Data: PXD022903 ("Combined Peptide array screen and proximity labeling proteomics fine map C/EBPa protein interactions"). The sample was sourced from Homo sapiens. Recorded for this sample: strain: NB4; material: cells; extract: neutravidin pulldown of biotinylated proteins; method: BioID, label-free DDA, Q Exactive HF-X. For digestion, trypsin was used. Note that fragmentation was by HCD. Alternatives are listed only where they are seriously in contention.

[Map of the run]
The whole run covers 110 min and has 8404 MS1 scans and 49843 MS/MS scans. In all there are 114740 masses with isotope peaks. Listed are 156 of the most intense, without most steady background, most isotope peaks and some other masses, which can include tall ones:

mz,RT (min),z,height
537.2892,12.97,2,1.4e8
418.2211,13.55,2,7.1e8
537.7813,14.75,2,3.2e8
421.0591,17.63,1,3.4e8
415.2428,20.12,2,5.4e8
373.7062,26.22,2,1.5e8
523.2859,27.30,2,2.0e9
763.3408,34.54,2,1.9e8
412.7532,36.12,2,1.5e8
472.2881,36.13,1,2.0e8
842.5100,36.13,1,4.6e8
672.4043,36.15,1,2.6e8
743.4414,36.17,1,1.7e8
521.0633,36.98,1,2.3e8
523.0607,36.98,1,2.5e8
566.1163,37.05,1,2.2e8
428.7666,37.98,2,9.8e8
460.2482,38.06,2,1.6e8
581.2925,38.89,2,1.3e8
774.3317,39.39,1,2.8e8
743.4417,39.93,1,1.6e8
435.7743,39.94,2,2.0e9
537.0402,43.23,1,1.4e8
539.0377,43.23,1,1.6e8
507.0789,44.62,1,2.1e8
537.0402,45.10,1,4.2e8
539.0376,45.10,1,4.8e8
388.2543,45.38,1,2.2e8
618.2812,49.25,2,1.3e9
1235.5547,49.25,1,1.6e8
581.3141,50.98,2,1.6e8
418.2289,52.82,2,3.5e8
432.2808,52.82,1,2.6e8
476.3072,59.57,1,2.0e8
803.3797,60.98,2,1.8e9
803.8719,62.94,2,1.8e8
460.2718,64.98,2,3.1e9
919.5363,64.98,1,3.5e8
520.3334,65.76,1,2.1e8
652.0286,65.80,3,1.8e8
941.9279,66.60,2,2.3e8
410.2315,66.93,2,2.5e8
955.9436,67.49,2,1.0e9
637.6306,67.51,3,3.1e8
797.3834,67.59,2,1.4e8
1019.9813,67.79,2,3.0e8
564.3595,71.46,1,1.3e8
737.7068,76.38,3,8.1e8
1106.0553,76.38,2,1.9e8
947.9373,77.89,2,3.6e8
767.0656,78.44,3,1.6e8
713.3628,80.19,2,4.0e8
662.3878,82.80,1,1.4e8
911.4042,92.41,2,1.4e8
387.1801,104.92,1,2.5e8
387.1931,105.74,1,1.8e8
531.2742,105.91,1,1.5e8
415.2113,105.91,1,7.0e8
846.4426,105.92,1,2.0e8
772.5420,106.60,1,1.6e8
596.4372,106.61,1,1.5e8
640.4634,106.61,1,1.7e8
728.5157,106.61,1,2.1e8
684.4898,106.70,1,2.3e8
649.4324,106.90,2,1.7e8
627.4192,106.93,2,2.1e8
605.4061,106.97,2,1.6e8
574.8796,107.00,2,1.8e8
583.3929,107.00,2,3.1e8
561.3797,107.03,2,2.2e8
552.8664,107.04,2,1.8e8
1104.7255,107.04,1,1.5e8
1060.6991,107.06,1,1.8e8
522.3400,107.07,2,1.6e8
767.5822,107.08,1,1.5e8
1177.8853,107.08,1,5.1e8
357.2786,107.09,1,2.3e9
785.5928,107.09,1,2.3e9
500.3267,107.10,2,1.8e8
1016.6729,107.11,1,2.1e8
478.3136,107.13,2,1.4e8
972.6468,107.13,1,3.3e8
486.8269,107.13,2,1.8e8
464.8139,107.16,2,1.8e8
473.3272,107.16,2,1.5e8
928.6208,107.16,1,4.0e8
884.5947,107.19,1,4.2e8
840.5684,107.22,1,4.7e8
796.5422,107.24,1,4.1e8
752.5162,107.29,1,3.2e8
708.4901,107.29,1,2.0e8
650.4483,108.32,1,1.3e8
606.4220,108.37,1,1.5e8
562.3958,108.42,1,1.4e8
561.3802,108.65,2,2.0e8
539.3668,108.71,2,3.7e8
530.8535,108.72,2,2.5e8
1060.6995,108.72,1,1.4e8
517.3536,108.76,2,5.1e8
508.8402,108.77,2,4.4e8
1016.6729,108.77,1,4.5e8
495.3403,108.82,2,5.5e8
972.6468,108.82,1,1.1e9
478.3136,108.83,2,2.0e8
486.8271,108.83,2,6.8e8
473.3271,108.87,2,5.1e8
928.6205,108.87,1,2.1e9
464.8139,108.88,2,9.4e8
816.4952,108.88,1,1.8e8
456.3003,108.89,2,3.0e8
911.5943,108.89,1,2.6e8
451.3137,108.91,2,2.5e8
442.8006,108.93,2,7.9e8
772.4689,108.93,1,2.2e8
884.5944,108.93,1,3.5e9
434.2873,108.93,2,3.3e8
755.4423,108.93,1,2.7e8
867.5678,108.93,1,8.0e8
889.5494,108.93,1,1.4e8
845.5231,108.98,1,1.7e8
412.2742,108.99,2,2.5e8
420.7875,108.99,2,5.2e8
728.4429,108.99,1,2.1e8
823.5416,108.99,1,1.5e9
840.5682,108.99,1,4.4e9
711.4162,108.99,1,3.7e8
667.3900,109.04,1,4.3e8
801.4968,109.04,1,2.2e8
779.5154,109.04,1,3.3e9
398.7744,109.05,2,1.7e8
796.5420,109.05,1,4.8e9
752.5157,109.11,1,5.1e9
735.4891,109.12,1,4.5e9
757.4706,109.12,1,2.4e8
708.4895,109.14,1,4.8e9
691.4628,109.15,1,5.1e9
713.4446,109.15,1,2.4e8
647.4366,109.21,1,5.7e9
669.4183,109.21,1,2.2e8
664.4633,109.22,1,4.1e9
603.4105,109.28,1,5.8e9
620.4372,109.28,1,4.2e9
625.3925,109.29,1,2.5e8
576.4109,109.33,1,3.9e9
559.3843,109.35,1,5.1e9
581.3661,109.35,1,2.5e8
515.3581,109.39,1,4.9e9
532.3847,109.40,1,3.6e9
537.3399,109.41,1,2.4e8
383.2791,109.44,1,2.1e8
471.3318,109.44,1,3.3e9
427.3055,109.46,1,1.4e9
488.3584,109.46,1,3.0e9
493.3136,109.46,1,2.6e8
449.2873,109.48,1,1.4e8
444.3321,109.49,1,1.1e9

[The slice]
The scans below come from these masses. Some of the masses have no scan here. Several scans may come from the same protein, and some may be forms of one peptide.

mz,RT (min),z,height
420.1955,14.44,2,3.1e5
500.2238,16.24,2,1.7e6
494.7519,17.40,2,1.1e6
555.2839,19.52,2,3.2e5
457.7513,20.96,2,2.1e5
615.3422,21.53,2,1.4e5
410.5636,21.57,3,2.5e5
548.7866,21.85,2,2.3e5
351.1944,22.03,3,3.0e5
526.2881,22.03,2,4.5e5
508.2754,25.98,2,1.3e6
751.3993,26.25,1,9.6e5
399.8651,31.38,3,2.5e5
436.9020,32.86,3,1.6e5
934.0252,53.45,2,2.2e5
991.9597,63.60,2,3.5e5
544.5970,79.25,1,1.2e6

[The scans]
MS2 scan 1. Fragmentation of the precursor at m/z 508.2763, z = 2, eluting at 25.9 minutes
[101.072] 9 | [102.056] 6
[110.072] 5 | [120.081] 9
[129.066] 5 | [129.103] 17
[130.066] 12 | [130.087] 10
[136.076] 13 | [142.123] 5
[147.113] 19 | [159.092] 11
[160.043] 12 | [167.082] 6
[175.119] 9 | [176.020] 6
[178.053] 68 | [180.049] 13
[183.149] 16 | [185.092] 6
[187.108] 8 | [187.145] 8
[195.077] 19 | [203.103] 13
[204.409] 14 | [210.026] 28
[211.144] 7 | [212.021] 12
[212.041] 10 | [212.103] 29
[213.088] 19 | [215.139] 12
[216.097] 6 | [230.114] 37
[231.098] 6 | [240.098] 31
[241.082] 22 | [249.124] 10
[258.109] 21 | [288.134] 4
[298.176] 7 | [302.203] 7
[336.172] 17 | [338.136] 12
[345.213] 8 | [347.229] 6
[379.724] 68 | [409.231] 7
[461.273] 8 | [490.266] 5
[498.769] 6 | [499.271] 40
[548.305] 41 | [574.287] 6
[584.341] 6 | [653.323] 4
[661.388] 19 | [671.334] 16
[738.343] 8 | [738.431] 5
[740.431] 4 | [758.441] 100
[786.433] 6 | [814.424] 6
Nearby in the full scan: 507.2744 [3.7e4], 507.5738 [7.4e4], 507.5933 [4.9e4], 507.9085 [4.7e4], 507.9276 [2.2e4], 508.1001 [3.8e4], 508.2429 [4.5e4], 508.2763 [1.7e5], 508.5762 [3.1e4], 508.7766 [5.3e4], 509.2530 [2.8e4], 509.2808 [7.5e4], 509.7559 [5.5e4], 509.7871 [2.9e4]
Candidate peptides:
1. QEPLSNSLK: 99%
Protein: Transcriptional regulator Kaiso (ZBTB33, Q86T24)
Peak annotations: 147.113 -> y1; 347.229 -> y3; 461.273 -> y4; 548.305 -> y5; 661.388 -> y6; 758.441 -> y7; 379.724 -> y7++; 258.109 -> b2; 129.103 -> y1-H2O; 130.087 -> y1-NH3; 740.431 -> y7-H2O; 240.098 -> b2-H2O; 241.082 -> b2-NH3; 338.136 -> b3-NH3; 738.343 -> b7-H2O; 101.072 -> a1; 230.114 -> a2; 499.271 -> precursor-H2O++; 183.149 -> int(PL-CO); 211.144 -> int(PL); 298.176 -> int(PLS); 102.056 -> immonium E

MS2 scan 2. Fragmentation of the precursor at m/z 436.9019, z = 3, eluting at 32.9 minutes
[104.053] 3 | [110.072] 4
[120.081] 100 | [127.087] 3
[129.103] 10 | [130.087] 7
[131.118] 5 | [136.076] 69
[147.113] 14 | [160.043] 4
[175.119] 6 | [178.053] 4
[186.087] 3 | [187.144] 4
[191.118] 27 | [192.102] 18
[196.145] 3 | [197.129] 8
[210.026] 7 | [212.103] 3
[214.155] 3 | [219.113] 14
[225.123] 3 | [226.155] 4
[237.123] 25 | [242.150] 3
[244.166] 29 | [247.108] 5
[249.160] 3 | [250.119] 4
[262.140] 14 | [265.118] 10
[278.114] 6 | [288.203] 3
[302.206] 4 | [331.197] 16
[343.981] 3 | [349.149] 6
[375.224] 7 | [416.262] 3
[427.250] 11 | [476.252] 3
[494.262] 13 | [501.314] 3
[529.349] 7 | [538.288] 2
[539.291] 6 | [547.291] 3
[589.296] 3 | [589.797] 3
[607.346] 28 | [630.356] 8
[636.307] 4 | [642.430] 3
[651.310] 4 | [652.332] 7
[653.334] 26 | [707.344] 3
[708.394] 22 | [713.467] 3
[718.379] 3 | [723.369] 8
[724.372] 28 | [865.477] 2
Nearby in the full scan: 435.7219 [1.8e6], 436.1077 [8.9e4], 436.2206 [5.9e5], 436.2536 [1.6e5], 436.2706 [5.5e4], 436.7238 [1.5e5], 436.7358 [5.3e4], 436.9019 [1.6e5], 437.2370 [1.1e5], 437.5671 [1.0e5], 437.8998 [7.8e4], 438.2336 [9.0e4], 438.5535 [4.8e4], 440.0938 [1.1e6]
Candidate peptides:
1. LQAMMTHLHVK: 90%
Protein: Forkhead box protein P1 (FOXP1, Q9H334)
Peak annotations: 147.113 -> y1; 865.477 -> y7; 242.150 -> b2; 129.103 -> y1-H2O; 130.087 -> y1-NH3; 589.296 -> y10-H2O++; 589.797 -> y10-NH3++; 225.123 -> b2-NH3; 214.155 -> a2; 104.053 -> immonium M; 110.072 -> immonium H
Likely co-fragmented peptide: FANYIDK (2+, m/z 435.72): 219.113 -> b2; 262.140 -> y2; 375.224 -> y3; 538.288 -> y4; 652.332 -> y5; 723.369 -> y6

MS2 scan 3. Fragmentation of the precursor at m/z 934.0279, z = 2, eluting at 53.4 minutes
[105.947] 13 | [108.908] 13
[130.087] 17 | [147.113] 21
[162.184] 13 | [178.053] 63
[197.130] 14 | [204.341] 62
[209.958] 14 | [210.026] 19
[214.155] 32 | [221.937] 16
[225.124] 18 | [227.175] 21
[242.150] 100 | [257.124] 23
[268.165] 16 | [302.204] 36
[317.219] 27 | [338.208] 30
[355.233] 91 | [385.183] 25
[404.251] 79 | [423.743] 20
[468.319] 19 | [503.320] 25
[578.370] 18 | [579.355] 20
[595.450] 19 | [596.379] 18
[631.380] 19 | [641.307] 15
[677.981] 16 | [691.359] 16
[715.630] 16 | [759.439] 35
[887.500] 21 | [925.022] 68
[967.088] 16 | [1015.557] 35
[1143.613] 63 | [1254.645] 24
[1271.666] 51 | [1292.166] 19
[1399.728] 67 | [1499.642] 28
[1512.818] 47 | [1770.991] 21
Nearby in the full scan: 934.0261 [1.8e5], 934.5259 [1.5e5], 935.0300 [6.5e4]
Candidate peptides:
1. QLLLQQQQQQQVSGLK: 99%
Protein: Forkhead box protein P1 (FOXP1, Q9H334)
Peak annotations: 147.113 -> y1; 317.219 -> y3; 404.251 -> y4; 503.320 -> y5; 631.380 -> y6; 759.439 -> y7; 887.500 -> y8; 1015.557 -> y9; 1143.613 -> y10; 1271.666 -> y11; 1399.728 -> y12; 1512.818 -> y13; 242.150 -> b2; 355.233 -> b3; 468.319 -> b4; 596.379 -> b5; 130.087 -> y1-NH3; 1254.645 -> y11-NH3; 691.359 -> y12-H2O++; 225.124 -> b2-NH3; 338.208 -> b3-NH3; 578.370 -> b5-H2O; 579.355 -> b5-NH3; 214.155 -> a2; 925.022 -> precursor-H2O++; 227.175 -> int(LL); 257.124 -> int(QQ); 385.183 -> int(QQQ)

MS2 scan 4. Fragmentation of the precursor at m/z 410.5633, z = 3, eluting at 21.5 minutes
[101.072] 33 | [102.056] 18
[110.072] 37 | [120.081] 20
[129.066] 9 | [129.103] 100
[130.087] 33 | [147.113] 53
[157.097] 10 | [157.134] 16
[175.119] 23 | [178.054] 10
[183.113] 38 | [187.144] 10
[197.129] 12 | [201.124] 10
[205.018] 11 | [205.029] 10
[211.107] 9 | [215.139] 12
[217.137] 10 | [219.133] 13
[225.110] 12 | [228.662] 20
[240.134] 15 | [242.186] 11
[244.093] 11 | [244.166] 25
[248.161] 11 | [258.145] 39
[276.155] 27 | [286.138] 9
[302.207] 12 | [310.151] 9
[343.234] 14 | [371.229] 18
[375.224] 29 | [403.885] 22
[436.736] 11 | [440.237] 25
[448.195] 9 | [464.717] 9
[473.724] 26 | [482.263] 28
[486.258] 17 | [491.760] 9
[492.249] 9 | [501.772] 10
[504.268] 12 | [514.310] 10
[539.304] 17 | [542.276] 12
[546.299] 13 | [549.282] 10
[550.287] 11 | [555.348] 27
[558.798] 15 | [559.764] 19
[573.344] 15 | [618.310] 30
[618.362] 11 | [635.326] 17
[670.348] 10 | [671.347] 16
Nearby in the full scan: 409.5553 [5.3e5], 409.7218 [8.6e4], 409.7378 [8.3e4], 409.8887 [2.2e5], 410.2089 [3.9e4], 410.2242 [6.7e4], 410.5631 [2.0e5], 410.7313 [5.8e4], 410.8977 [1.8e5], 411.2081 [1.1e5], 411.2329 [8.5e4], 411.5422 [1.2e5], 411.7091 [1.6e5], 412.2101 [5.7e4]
Candidate peptides:
1. LKELQNEVEK: 99%
Protein: Polyadenylate-binding protein 2 (PABPN1, Q86U42) (or a close relative)
Peak annotations: 147.113 -> y1; 276.155 -> y2; 375.224 -> y3; 504.268 -> y4; 618.310 -> y5; 558.798 -> y9++; 242.186 -> b2; 371.229 -> b3; 129.103 -> y1-H2O; 130.087 -> y1-NH3; 258.145 -> y2-H2O; 486.258 -> y4-H2O; 550.287 -> y9-NH3++; 343.234 -> a3; 101.072 -> immonium Q; 102.056 -> immonium E

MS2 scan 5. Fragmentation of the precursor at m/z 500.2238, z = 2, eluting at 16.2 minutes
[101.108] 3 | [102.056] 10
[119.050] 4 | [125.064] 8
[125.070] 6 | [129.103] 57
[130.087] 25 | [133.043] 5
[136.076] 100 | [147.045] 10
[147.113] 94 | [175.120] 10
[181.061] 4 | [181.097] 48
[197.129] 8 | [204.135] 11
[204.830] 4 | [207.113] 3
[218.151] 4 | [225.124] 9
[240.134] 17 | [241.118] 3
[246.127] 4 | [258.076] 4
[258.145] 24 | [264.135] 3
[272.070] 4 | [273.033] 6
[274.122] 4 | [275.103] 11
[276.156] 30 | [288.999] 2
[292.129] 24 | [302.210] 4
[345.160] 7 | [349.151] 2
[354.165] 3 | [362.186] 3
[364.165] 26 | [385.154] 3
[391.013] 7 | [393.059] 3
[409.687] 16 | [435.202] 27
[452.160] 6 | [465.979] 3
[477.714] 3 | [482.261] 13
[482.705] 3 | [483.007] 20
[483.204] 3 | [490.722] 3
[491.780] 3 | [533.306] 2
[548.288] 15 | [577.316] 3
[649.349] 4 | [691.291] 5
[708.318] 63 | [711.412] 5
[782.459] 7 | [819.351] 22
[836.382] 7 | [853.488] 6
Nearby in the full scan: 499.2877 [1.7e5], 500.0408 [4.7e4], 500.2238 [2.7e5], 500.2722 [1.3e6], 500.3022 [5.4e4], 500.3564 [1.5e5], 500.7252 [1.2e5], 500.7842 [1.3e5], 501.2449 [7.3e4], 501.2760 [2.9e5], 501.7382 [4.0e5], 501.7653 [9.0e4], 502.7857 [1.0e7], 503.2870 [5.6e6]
Candidate peptides:
1. YQC[Carbamidomethyl]LAC[Carbamidomethyl]GK: 99%
Protein: Transcriptional regulator Kaiso (ZBTB33, Q86T24)
Peak annotations: 147.113 -> y1; 204.135 -> y2; 364.165 -> y3; 435.202 -> y4; 548.288 -> y5; 708.318 -> y6; 836.382 -> y7; 292.129 -> b2; 452.160 -> b3; 129.103 -> y1-H2O; 130.087 -> y1-NH3; 691.291 -> y6-NH3; 819.351 -> y7-NH3; 274.122 -> b2-H2O; 275.103 -> b2-NH3; 264.135 -> a2; 345.160 -> int(C[Carbamidomethyl]LA); 101.108 -> immonium K; 133.043 -> immonium C(cam); 136.076 -> immonium Y

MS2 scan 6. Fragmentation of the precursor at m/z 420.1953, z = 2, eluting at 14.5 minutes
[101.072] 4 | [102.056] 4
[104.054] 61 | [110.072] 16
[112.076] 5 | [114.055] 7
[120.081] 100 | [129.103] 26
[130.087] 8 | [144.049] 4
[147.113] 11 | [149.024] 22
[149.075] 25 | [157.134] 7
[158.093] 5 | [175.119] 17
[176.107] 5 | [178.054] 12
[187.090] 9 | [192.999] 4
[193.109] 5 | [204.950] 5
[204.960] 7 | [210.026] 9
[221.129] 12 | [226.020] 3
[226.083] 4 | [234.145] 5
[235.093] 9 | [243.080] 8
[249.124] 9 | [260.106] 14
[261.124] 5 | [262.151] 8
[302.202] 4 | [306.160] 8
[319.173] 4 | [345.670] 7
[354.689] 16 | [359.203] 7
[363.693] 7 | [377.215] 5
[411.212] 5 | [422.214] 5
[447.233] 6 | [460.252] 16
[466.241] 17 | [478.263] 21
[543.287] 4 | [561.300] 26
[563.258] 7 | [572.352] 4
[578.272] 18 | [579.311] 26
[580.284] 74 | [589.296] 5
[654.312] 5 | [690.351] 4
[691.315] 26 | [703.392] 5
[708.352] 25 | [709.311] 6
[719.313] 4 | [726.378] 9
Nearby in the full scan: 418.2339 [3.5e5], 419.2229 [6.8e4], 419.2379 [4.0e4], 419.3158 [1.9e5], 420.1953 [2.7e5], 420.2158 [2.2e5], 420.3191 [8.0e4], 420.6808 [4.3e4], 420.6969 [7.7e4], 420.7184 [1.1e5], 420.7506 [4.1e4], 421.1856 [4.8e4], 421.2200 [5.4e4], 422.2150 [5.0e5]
Candidate peptides:
1. MQNGFSR: 99%
Protein: Nibrin (NBN, O60934)
Peak annotations: 175.119 -> y1; 262.151 -> y2; 466.241 -> y4; 580.284 -> y5; 260.106 -> b2; 158.093 -> y1-NH3; 563.258 -> y5-NH3; 691.315 -> y6-NH3; 345.670 -> y6-H2O++; 243.080 -> b2-NH3; 101.072 -> immonium Q; 104.054 -> immonium M; 120.081 -> immonium F
Likely co-fragmented peptide: MMMQSGR (2+, m/z 420.68): 319.173 -> y3; 447.233 -> y4; 578.272 -> y5; 709.311 -> y6

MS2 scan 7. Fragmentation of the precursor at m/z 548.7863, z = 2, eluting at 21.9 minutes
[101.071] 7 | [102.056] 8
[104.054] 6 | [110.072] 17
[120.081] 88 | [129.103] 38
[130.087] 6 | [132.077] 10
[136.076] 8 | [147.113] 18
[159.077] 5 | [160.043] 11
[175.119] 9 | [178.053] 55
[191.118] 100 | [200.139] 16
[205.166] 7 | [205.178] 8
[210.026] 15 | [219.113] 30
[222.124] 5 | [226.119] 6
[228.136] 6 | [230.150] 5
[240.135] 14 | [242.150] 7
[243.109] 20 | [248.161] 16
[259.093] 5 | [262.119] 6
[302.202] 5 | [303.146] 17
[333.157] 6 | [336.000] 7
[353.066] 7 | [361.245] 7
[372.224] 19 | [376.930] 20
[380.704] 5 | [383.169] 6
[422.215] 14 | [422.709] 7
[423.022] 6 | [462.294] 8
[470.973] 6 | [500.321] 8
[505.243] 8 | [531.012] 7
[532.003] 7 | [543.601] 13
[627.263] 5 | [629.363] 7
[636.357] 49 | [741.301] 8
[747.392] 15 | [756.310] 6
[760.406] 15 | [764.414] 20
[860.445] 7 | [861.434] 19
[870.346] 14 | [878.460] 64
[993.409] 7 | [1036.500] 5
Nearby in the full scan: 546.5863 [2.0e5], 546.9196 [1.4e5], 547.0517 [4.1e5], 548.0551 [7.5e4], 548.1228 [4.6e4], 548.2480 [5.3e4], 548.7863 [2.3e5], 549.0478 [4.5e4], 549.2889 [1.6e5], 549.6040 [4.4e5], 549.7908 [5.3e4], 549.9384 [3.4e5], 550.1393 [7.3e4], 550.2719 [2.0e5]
Candidate peptides:
1. AFNQSSTLTK: 99%
Protein: Zinc finger protein 714 (ZNF714, Q96N38) (or a close relative)
Peak annotations: 147.113 -> y1; 248.161 -> y2; 361.245 -> y3; 462.294 -> y4; 636.357 -> y6; 764.414 -> y7; 878.460 -> y8; 219.113 -> b2; 333.157 -> b3; 129.103 -> y1-H2O; 130.087 -> y1-NH3; 230.150 -> y2-H2O; 747.392 -> y7-NH3; 860.445 -> y8-H2O; 861.434 -> y8-NH3; 191.118 -> a2; 243.109 -> int(NQ); 262.119 -> int(FN); 101.071 -> immonium Q; 120.081 -> immonium F

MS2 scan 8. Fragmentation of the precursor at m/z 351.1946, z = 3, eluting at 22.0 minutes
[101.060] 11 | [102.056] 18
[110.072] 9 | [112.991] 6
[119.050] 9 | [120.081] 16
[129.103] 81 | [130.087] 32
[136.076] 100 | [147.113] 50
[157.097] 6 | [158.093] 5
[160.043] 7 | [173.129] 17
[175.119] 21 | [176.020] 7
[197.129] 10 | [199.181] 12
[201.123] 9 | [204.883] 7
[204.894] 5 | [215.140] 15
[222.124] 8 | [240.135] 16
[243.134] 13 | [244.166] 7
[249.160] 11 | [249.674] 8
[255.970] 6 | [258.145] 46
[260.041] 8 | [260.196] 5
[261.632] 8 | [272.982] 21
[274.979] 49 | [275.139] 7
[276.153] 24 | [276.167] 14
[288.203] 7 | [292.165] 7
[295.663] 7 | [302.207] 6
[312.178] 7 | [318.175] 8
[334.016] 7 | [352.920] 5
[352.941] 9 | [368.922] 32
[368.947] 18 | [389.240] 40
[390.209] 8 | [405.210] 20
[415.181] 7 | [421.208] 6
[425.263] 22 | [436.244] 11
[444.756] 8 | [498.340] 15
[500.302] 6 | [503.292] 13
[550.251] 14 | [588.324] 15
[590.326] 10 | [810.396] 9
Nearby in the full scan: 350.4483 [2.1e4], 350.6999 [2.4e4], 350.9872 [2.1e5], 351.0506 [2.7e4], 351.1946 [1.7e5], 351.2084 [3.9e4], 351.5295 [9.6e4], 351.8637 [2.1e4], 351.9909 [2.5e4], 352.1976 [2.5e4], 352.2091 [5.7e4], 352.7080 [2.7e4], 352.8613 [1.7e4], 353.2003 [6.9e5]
Candidate peptides:
1. YKEELIEK: 99%
Protein: Ribosomal protein uL24-like (RPL26L1, Q9UNX3)
Peak annotations: 147.113 -> y1; 276.153 -> y2; 389.240 -> y3; 444.756 -> y7++; 292.165 -> b2; 421.208 -> b3; 550.251 -> b4; 129.103 -> y1-H2O; 130.087 -> y1-NH3; 258.145 -> y2-H2O; 436.244 -> y7-NH3++; 275.139 -> b2-NH3; 102.056 -> immonium E; 136.076 -> immonium Y

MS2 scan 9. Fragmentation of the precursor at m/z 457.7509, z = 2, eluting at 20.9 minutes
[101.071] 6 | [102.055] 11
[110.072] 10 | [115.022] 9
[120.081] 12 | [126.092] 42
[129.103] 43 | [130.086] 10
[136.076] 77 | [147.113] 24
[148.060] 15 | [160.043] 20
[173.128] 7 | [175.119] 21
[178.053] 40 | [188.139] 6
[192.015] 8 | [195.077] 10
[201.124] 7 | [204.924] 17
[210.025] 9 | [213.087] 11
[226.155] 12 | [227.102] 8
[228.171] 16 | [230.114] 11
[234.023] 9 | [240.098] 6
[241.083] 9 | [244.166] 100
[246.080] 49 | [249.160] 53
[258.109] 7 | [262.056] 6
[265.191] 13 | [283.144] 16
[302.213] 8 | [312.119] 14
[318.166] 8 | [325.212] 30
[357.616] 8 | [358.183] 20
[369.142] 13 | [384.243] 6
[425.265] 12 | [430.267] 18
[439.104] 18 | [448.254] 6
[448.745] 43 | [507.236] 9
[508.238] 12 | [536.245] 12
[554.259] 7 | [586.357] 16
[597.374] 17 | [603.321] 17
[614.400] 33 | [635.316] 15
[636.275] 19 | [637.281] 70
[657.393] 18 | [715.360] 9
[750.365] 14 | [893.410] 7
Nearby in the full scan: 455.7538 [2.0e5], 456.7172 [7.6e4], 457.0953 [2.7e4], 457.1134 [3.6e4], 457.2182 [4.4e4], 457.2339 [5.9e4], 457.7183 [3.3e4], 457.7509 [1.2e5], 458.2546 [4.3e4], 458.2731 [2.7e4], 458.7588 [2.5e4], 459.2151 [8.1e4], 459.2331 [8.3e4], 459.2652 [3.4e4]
Candidate peptides:
1. QEAGVSVPK: 99%
Protein: Succinate--CoA ligase [ADP-forming] subunit beta, mitochondrial (SUCLA2, Q9P2R7)
Peak annotations: 147.113 -> y1; 244.166 -> y2; 430.267 -> y4; 586.357 -> y6; 657.393 -> y7; 258.109 -> b2; 129.103 -> y1-H2O; 130.086 -> y1-NH3; 226.155 -> y2-H2O; 240.098 -> b2-H2O; 241.083 -> b2-NH3; 312.119 -> b3-NH3; 369.142 -> b4-NH3; 554.259 -> b6-H2O; 101.071 -> a1; 230.114 -> a2; 448.745 -> precursor-H2O++; 102.055 -> immonium E

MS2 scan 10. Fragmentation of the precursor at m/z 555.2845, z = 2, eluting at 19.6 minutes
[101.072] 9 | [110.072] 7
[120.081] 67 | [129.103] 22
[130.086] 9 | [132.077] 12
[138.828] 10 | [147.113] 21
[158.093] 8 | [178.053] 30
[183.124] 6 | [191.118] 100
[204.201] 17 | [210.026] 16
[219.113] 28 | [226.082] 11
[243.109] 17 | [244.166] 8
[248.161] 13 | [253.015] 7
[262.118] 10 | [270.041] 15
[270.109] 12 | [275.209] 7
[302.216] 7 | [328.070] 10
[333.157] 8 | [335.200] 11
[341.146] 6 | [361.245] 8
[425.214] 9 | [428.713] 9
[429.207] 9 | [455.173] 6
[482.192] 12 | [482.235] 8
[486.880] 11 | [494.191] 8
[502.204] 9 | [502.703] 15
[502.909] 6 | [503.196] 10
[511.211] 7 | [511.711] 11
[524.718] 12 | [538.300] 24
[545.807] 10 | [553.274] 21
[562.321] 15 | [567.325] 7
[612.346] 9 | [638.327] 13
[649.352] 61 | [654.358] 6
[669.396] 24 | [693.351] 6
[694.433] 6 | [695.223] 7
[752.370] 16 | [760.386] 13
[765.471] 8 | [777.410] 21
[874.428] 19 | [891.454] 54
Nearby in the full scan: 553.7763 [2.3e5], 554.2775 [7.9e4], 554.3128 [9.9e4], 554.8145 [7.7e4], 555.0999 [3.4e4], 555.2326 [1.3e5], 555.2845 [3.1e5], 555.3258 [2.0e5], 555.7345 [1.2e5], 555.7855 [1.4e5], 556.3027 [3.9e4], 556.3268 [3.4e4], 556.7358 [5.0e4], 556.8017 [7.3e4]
Candidate peptides:
1. AFNQSSNLTK: 99%
Protein: Zinc finger protein 714 (ZNF714, Q96N38) (or a close relative)
Peak annotations: 147.113 -> y1; 248.161 -> y2; 361.245 -> y3; 562.321 -> y5; 649.352 -> y6; 777.410 -> y7; 891.454 -> y8; 219.113 -> b2; 333.157 -> b3; 129.103 -> y1-H2O; 130.086 -> y1-NH3; 760.386 -> y7-NH3; 874.428 -> y8-NH3; 191.118 -> a2; 243.109 -> int(NQ); 262.118 -> int(FN); 101.072 -> immonium Q; 120.081 -> immonium F

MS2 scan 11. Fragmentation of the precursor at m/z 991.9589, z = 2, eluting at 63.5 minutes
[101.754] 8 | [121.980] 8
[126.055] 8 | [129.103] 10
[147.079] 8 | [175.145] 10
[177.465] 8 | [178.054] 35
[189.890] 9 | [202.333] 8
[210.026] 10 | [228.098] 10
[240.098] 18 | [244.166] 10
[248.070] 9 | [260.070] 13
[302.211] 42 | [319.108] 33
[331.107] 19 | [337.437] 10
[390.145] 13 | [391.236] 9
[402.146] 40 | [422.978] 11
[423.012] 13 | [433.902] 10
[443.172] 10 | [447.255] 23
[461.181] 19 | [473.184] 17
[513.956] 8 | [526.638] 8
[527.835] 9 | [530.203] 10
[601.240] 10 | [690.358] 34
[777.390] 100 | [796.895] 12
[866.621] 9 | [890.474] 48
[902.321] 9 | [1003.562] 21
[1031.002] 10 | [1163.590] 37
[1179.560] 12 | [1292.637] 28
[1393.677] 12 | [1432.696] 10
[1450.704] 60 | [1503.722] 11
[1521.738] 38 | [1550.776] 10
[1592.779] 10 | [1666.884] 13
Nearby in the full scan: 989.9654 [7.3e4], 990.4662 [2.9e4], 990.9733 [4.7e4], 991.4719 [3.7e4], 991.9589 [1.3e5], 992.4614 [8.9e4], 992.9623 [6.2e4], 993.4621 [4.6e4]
Candidate peptides:
1. M[Oxidation]AGNAEPPPAGAAC[Carbamidomethyl]PQDRR with an M+1 precursor: 30%
Protein: Pseudouridylate synthase 1 homolog (PUS1, Q9Y606), if the peptide is right
Peak annotations: 1521.738 -> y14; 1592.779 -> y15; 796.895 -> y15++; 390.145 -> b4; 461.181 -> b5; 1503.722 -> y14-H2O; 443.172 -> b5-H2O

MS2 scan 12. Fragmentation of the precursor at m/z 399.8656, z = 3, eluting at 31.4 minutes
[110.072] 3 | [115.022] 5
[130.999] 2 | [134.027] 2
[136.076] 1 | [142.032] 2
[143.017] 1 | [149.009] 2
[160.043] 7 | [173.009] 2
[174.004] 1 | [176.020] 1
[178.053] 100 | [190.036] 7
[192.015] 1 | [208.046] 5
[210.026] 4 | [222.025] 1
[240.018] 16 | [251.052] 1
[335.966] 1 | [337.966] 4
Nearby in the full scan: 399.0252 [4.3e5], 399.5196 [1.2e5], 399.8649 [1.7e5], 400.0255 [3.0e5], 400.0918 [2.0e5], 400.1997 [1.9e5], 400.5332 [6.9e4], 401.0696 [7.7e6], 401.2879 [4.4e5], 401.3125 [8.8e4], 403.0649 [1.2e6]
Candidate peptides:
1. HFNIHSWEK: 60%
Protein: Transcriptional regulator Kaiso (ZBTB33, Q86T24), if the peptide is right
Peak annotations: 110.072 -> immonium H

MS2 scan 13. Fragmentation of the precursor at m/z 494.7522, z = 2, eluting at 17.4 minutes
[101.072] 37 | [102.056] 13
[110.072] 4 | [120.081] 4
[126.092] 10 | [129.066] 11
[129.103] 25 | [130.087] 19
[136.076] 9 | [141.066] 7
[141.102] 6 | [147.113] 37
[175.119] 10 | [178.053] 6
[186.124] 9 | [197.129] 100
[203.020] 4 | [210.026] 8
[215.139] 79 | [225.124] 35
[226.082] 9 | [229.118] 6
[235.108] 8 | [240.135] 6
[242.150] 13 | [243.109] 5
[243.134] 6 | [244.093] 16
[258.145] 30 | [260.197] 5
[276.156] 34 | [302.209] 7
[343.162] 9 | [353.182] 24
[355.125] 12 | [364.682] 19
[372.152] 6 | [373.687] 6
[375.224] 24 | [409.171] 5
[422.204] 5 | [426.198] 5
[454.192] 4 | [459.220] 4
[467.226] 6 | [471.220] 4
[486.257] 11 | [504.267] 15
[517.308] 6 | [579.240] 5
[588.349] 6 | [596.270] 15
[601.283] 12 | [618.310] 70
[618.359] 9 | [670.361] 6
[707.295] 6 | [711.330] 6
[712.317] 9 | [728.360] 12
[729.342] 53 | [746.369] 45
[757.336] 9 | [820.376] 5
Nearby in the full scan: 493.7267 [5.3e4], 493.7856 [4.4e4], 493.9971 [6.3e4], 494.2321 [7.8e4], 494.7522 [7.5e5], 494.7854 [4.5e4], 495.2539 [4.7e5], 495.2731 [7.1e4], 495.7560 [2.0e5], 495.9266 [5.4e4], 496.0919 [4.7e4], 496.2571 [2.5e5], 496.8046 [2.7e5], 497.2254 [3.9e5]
Compared with scan 4, this peptide measures about 241.18 Da lighter. The peaks in common include that scan's y1, y2, y3, y4 and y5.
Candidate peptides:
1. ELQNEVEK: 99%
Protein: Polyadenylate-binding protein 2 (PABPN1, Q86U42) (or a close relative)
Peak annotations: 147.113 -> y1; 276.156 -> y2; 375.224 -> y3; 504.267 -> y4; 618.310 -> y5; 746.369 -> y6; 373.687 -> y6++; 243.134 -> b2; 129.103 -> y1-H2O; 130.087 -> y1-NH3; 258.145 -> y2-H2O; 486.257 -> y4-H2O; 601.283 -> y5-NH3; 728.360 -> y6-H2O; 729.342 -> y6-NH3; 364.682 -> y6-H2O++; 225.124 -> b2-H2O; 353.182 -> b3-H2O; 467.226 -> b4-H2O; 596.270 -> b5-H2O; 102.056 -> a1; 215.139 -> a2; 226.082 -> int(NE-H2O); 229.118 -> int(EV); 242.150 -> int(LQ); 243.109 -> int(QN); 244.093 -> int(NE); 343.162 -> int(NEV); 372.152 -> int(QNE); 471.220 -> int(QNEV); 101.072 -> immonium Q

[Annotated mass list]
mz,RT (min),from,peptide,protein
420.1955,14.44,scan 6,MQNGFSR,NBN
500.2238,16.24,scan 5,YQC[Carbamidomethyl]LAC[Carbamidomethyl]GK,ZBTB33
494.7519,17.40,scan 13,ELQNEVEK,PABPN1 (or a close relative)
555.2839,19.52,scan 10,AFNQSSNLTK,ZNF714 (or a close relative)
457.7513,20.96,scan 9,QEAGVSVPK,SUCLA2
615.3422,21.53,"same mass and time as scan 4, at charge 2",LKELQNEVEK,PABPN1 (or a close relative)
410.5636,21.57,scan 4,LKELQNEVEK,PABPN1 (or a close relative)
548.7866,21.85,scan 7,AFNQSSTLTK,ZNF714 (or a close relative)
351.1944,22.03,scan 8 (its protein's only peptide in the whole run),YKEELIEK,RPL26L1 (rests on one peptide)
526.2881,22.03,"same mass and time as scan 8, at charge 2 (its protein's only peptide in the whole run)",YKEELIEK,RPL26L1 (rests on one peptide)
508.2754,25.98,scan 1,QEPLSNSLK,ZBTB33
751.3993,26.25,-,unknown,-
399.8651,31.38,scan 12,HFNIHSWEK (uncertain),"ZBTB33, if the peptide is right"
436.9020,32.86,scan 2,LQAMMTHLHVK,FOXP1
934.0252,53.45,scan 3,QLLLQQQQQQQVSGLK,FOXP1
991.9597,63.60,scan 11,M[Oxidation]AGNAEPPPAGAAC[Carbamidomethyl]PQDRR with an M+1 precursor (only a guess),"PUS1, if the peptide is right"
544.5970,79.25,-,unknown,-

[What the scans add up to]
- Scans 1 and 5: 2 peptides of Transcriptional regulator Kaiso (ZBTB33, Q86T24). These scans cover residues 382-390 and 550-557 of its 672 residues. Scan 12 may belong here too.
- Scans 2 and 3: 2 peptides of Forkhead box protein P1 (FOXP1, Q9H334). These scans cover residues 67-82 and 362-372 of its 677 residues.
- Scans 4 and 13: 2 peptides of Polyadenylate-binding protein 2 (PABPN1, Q86U42). These scans cover residues 136-145 of its 306 residues. Each could also come from a close relative.
- Scans 7 and 10: 2 peptides of Zinc finger protein 714 (ZNF714, Q96N38). These scans cover residues 404-413 and 488-497 of its 554 residues. Each could also come from a close relative.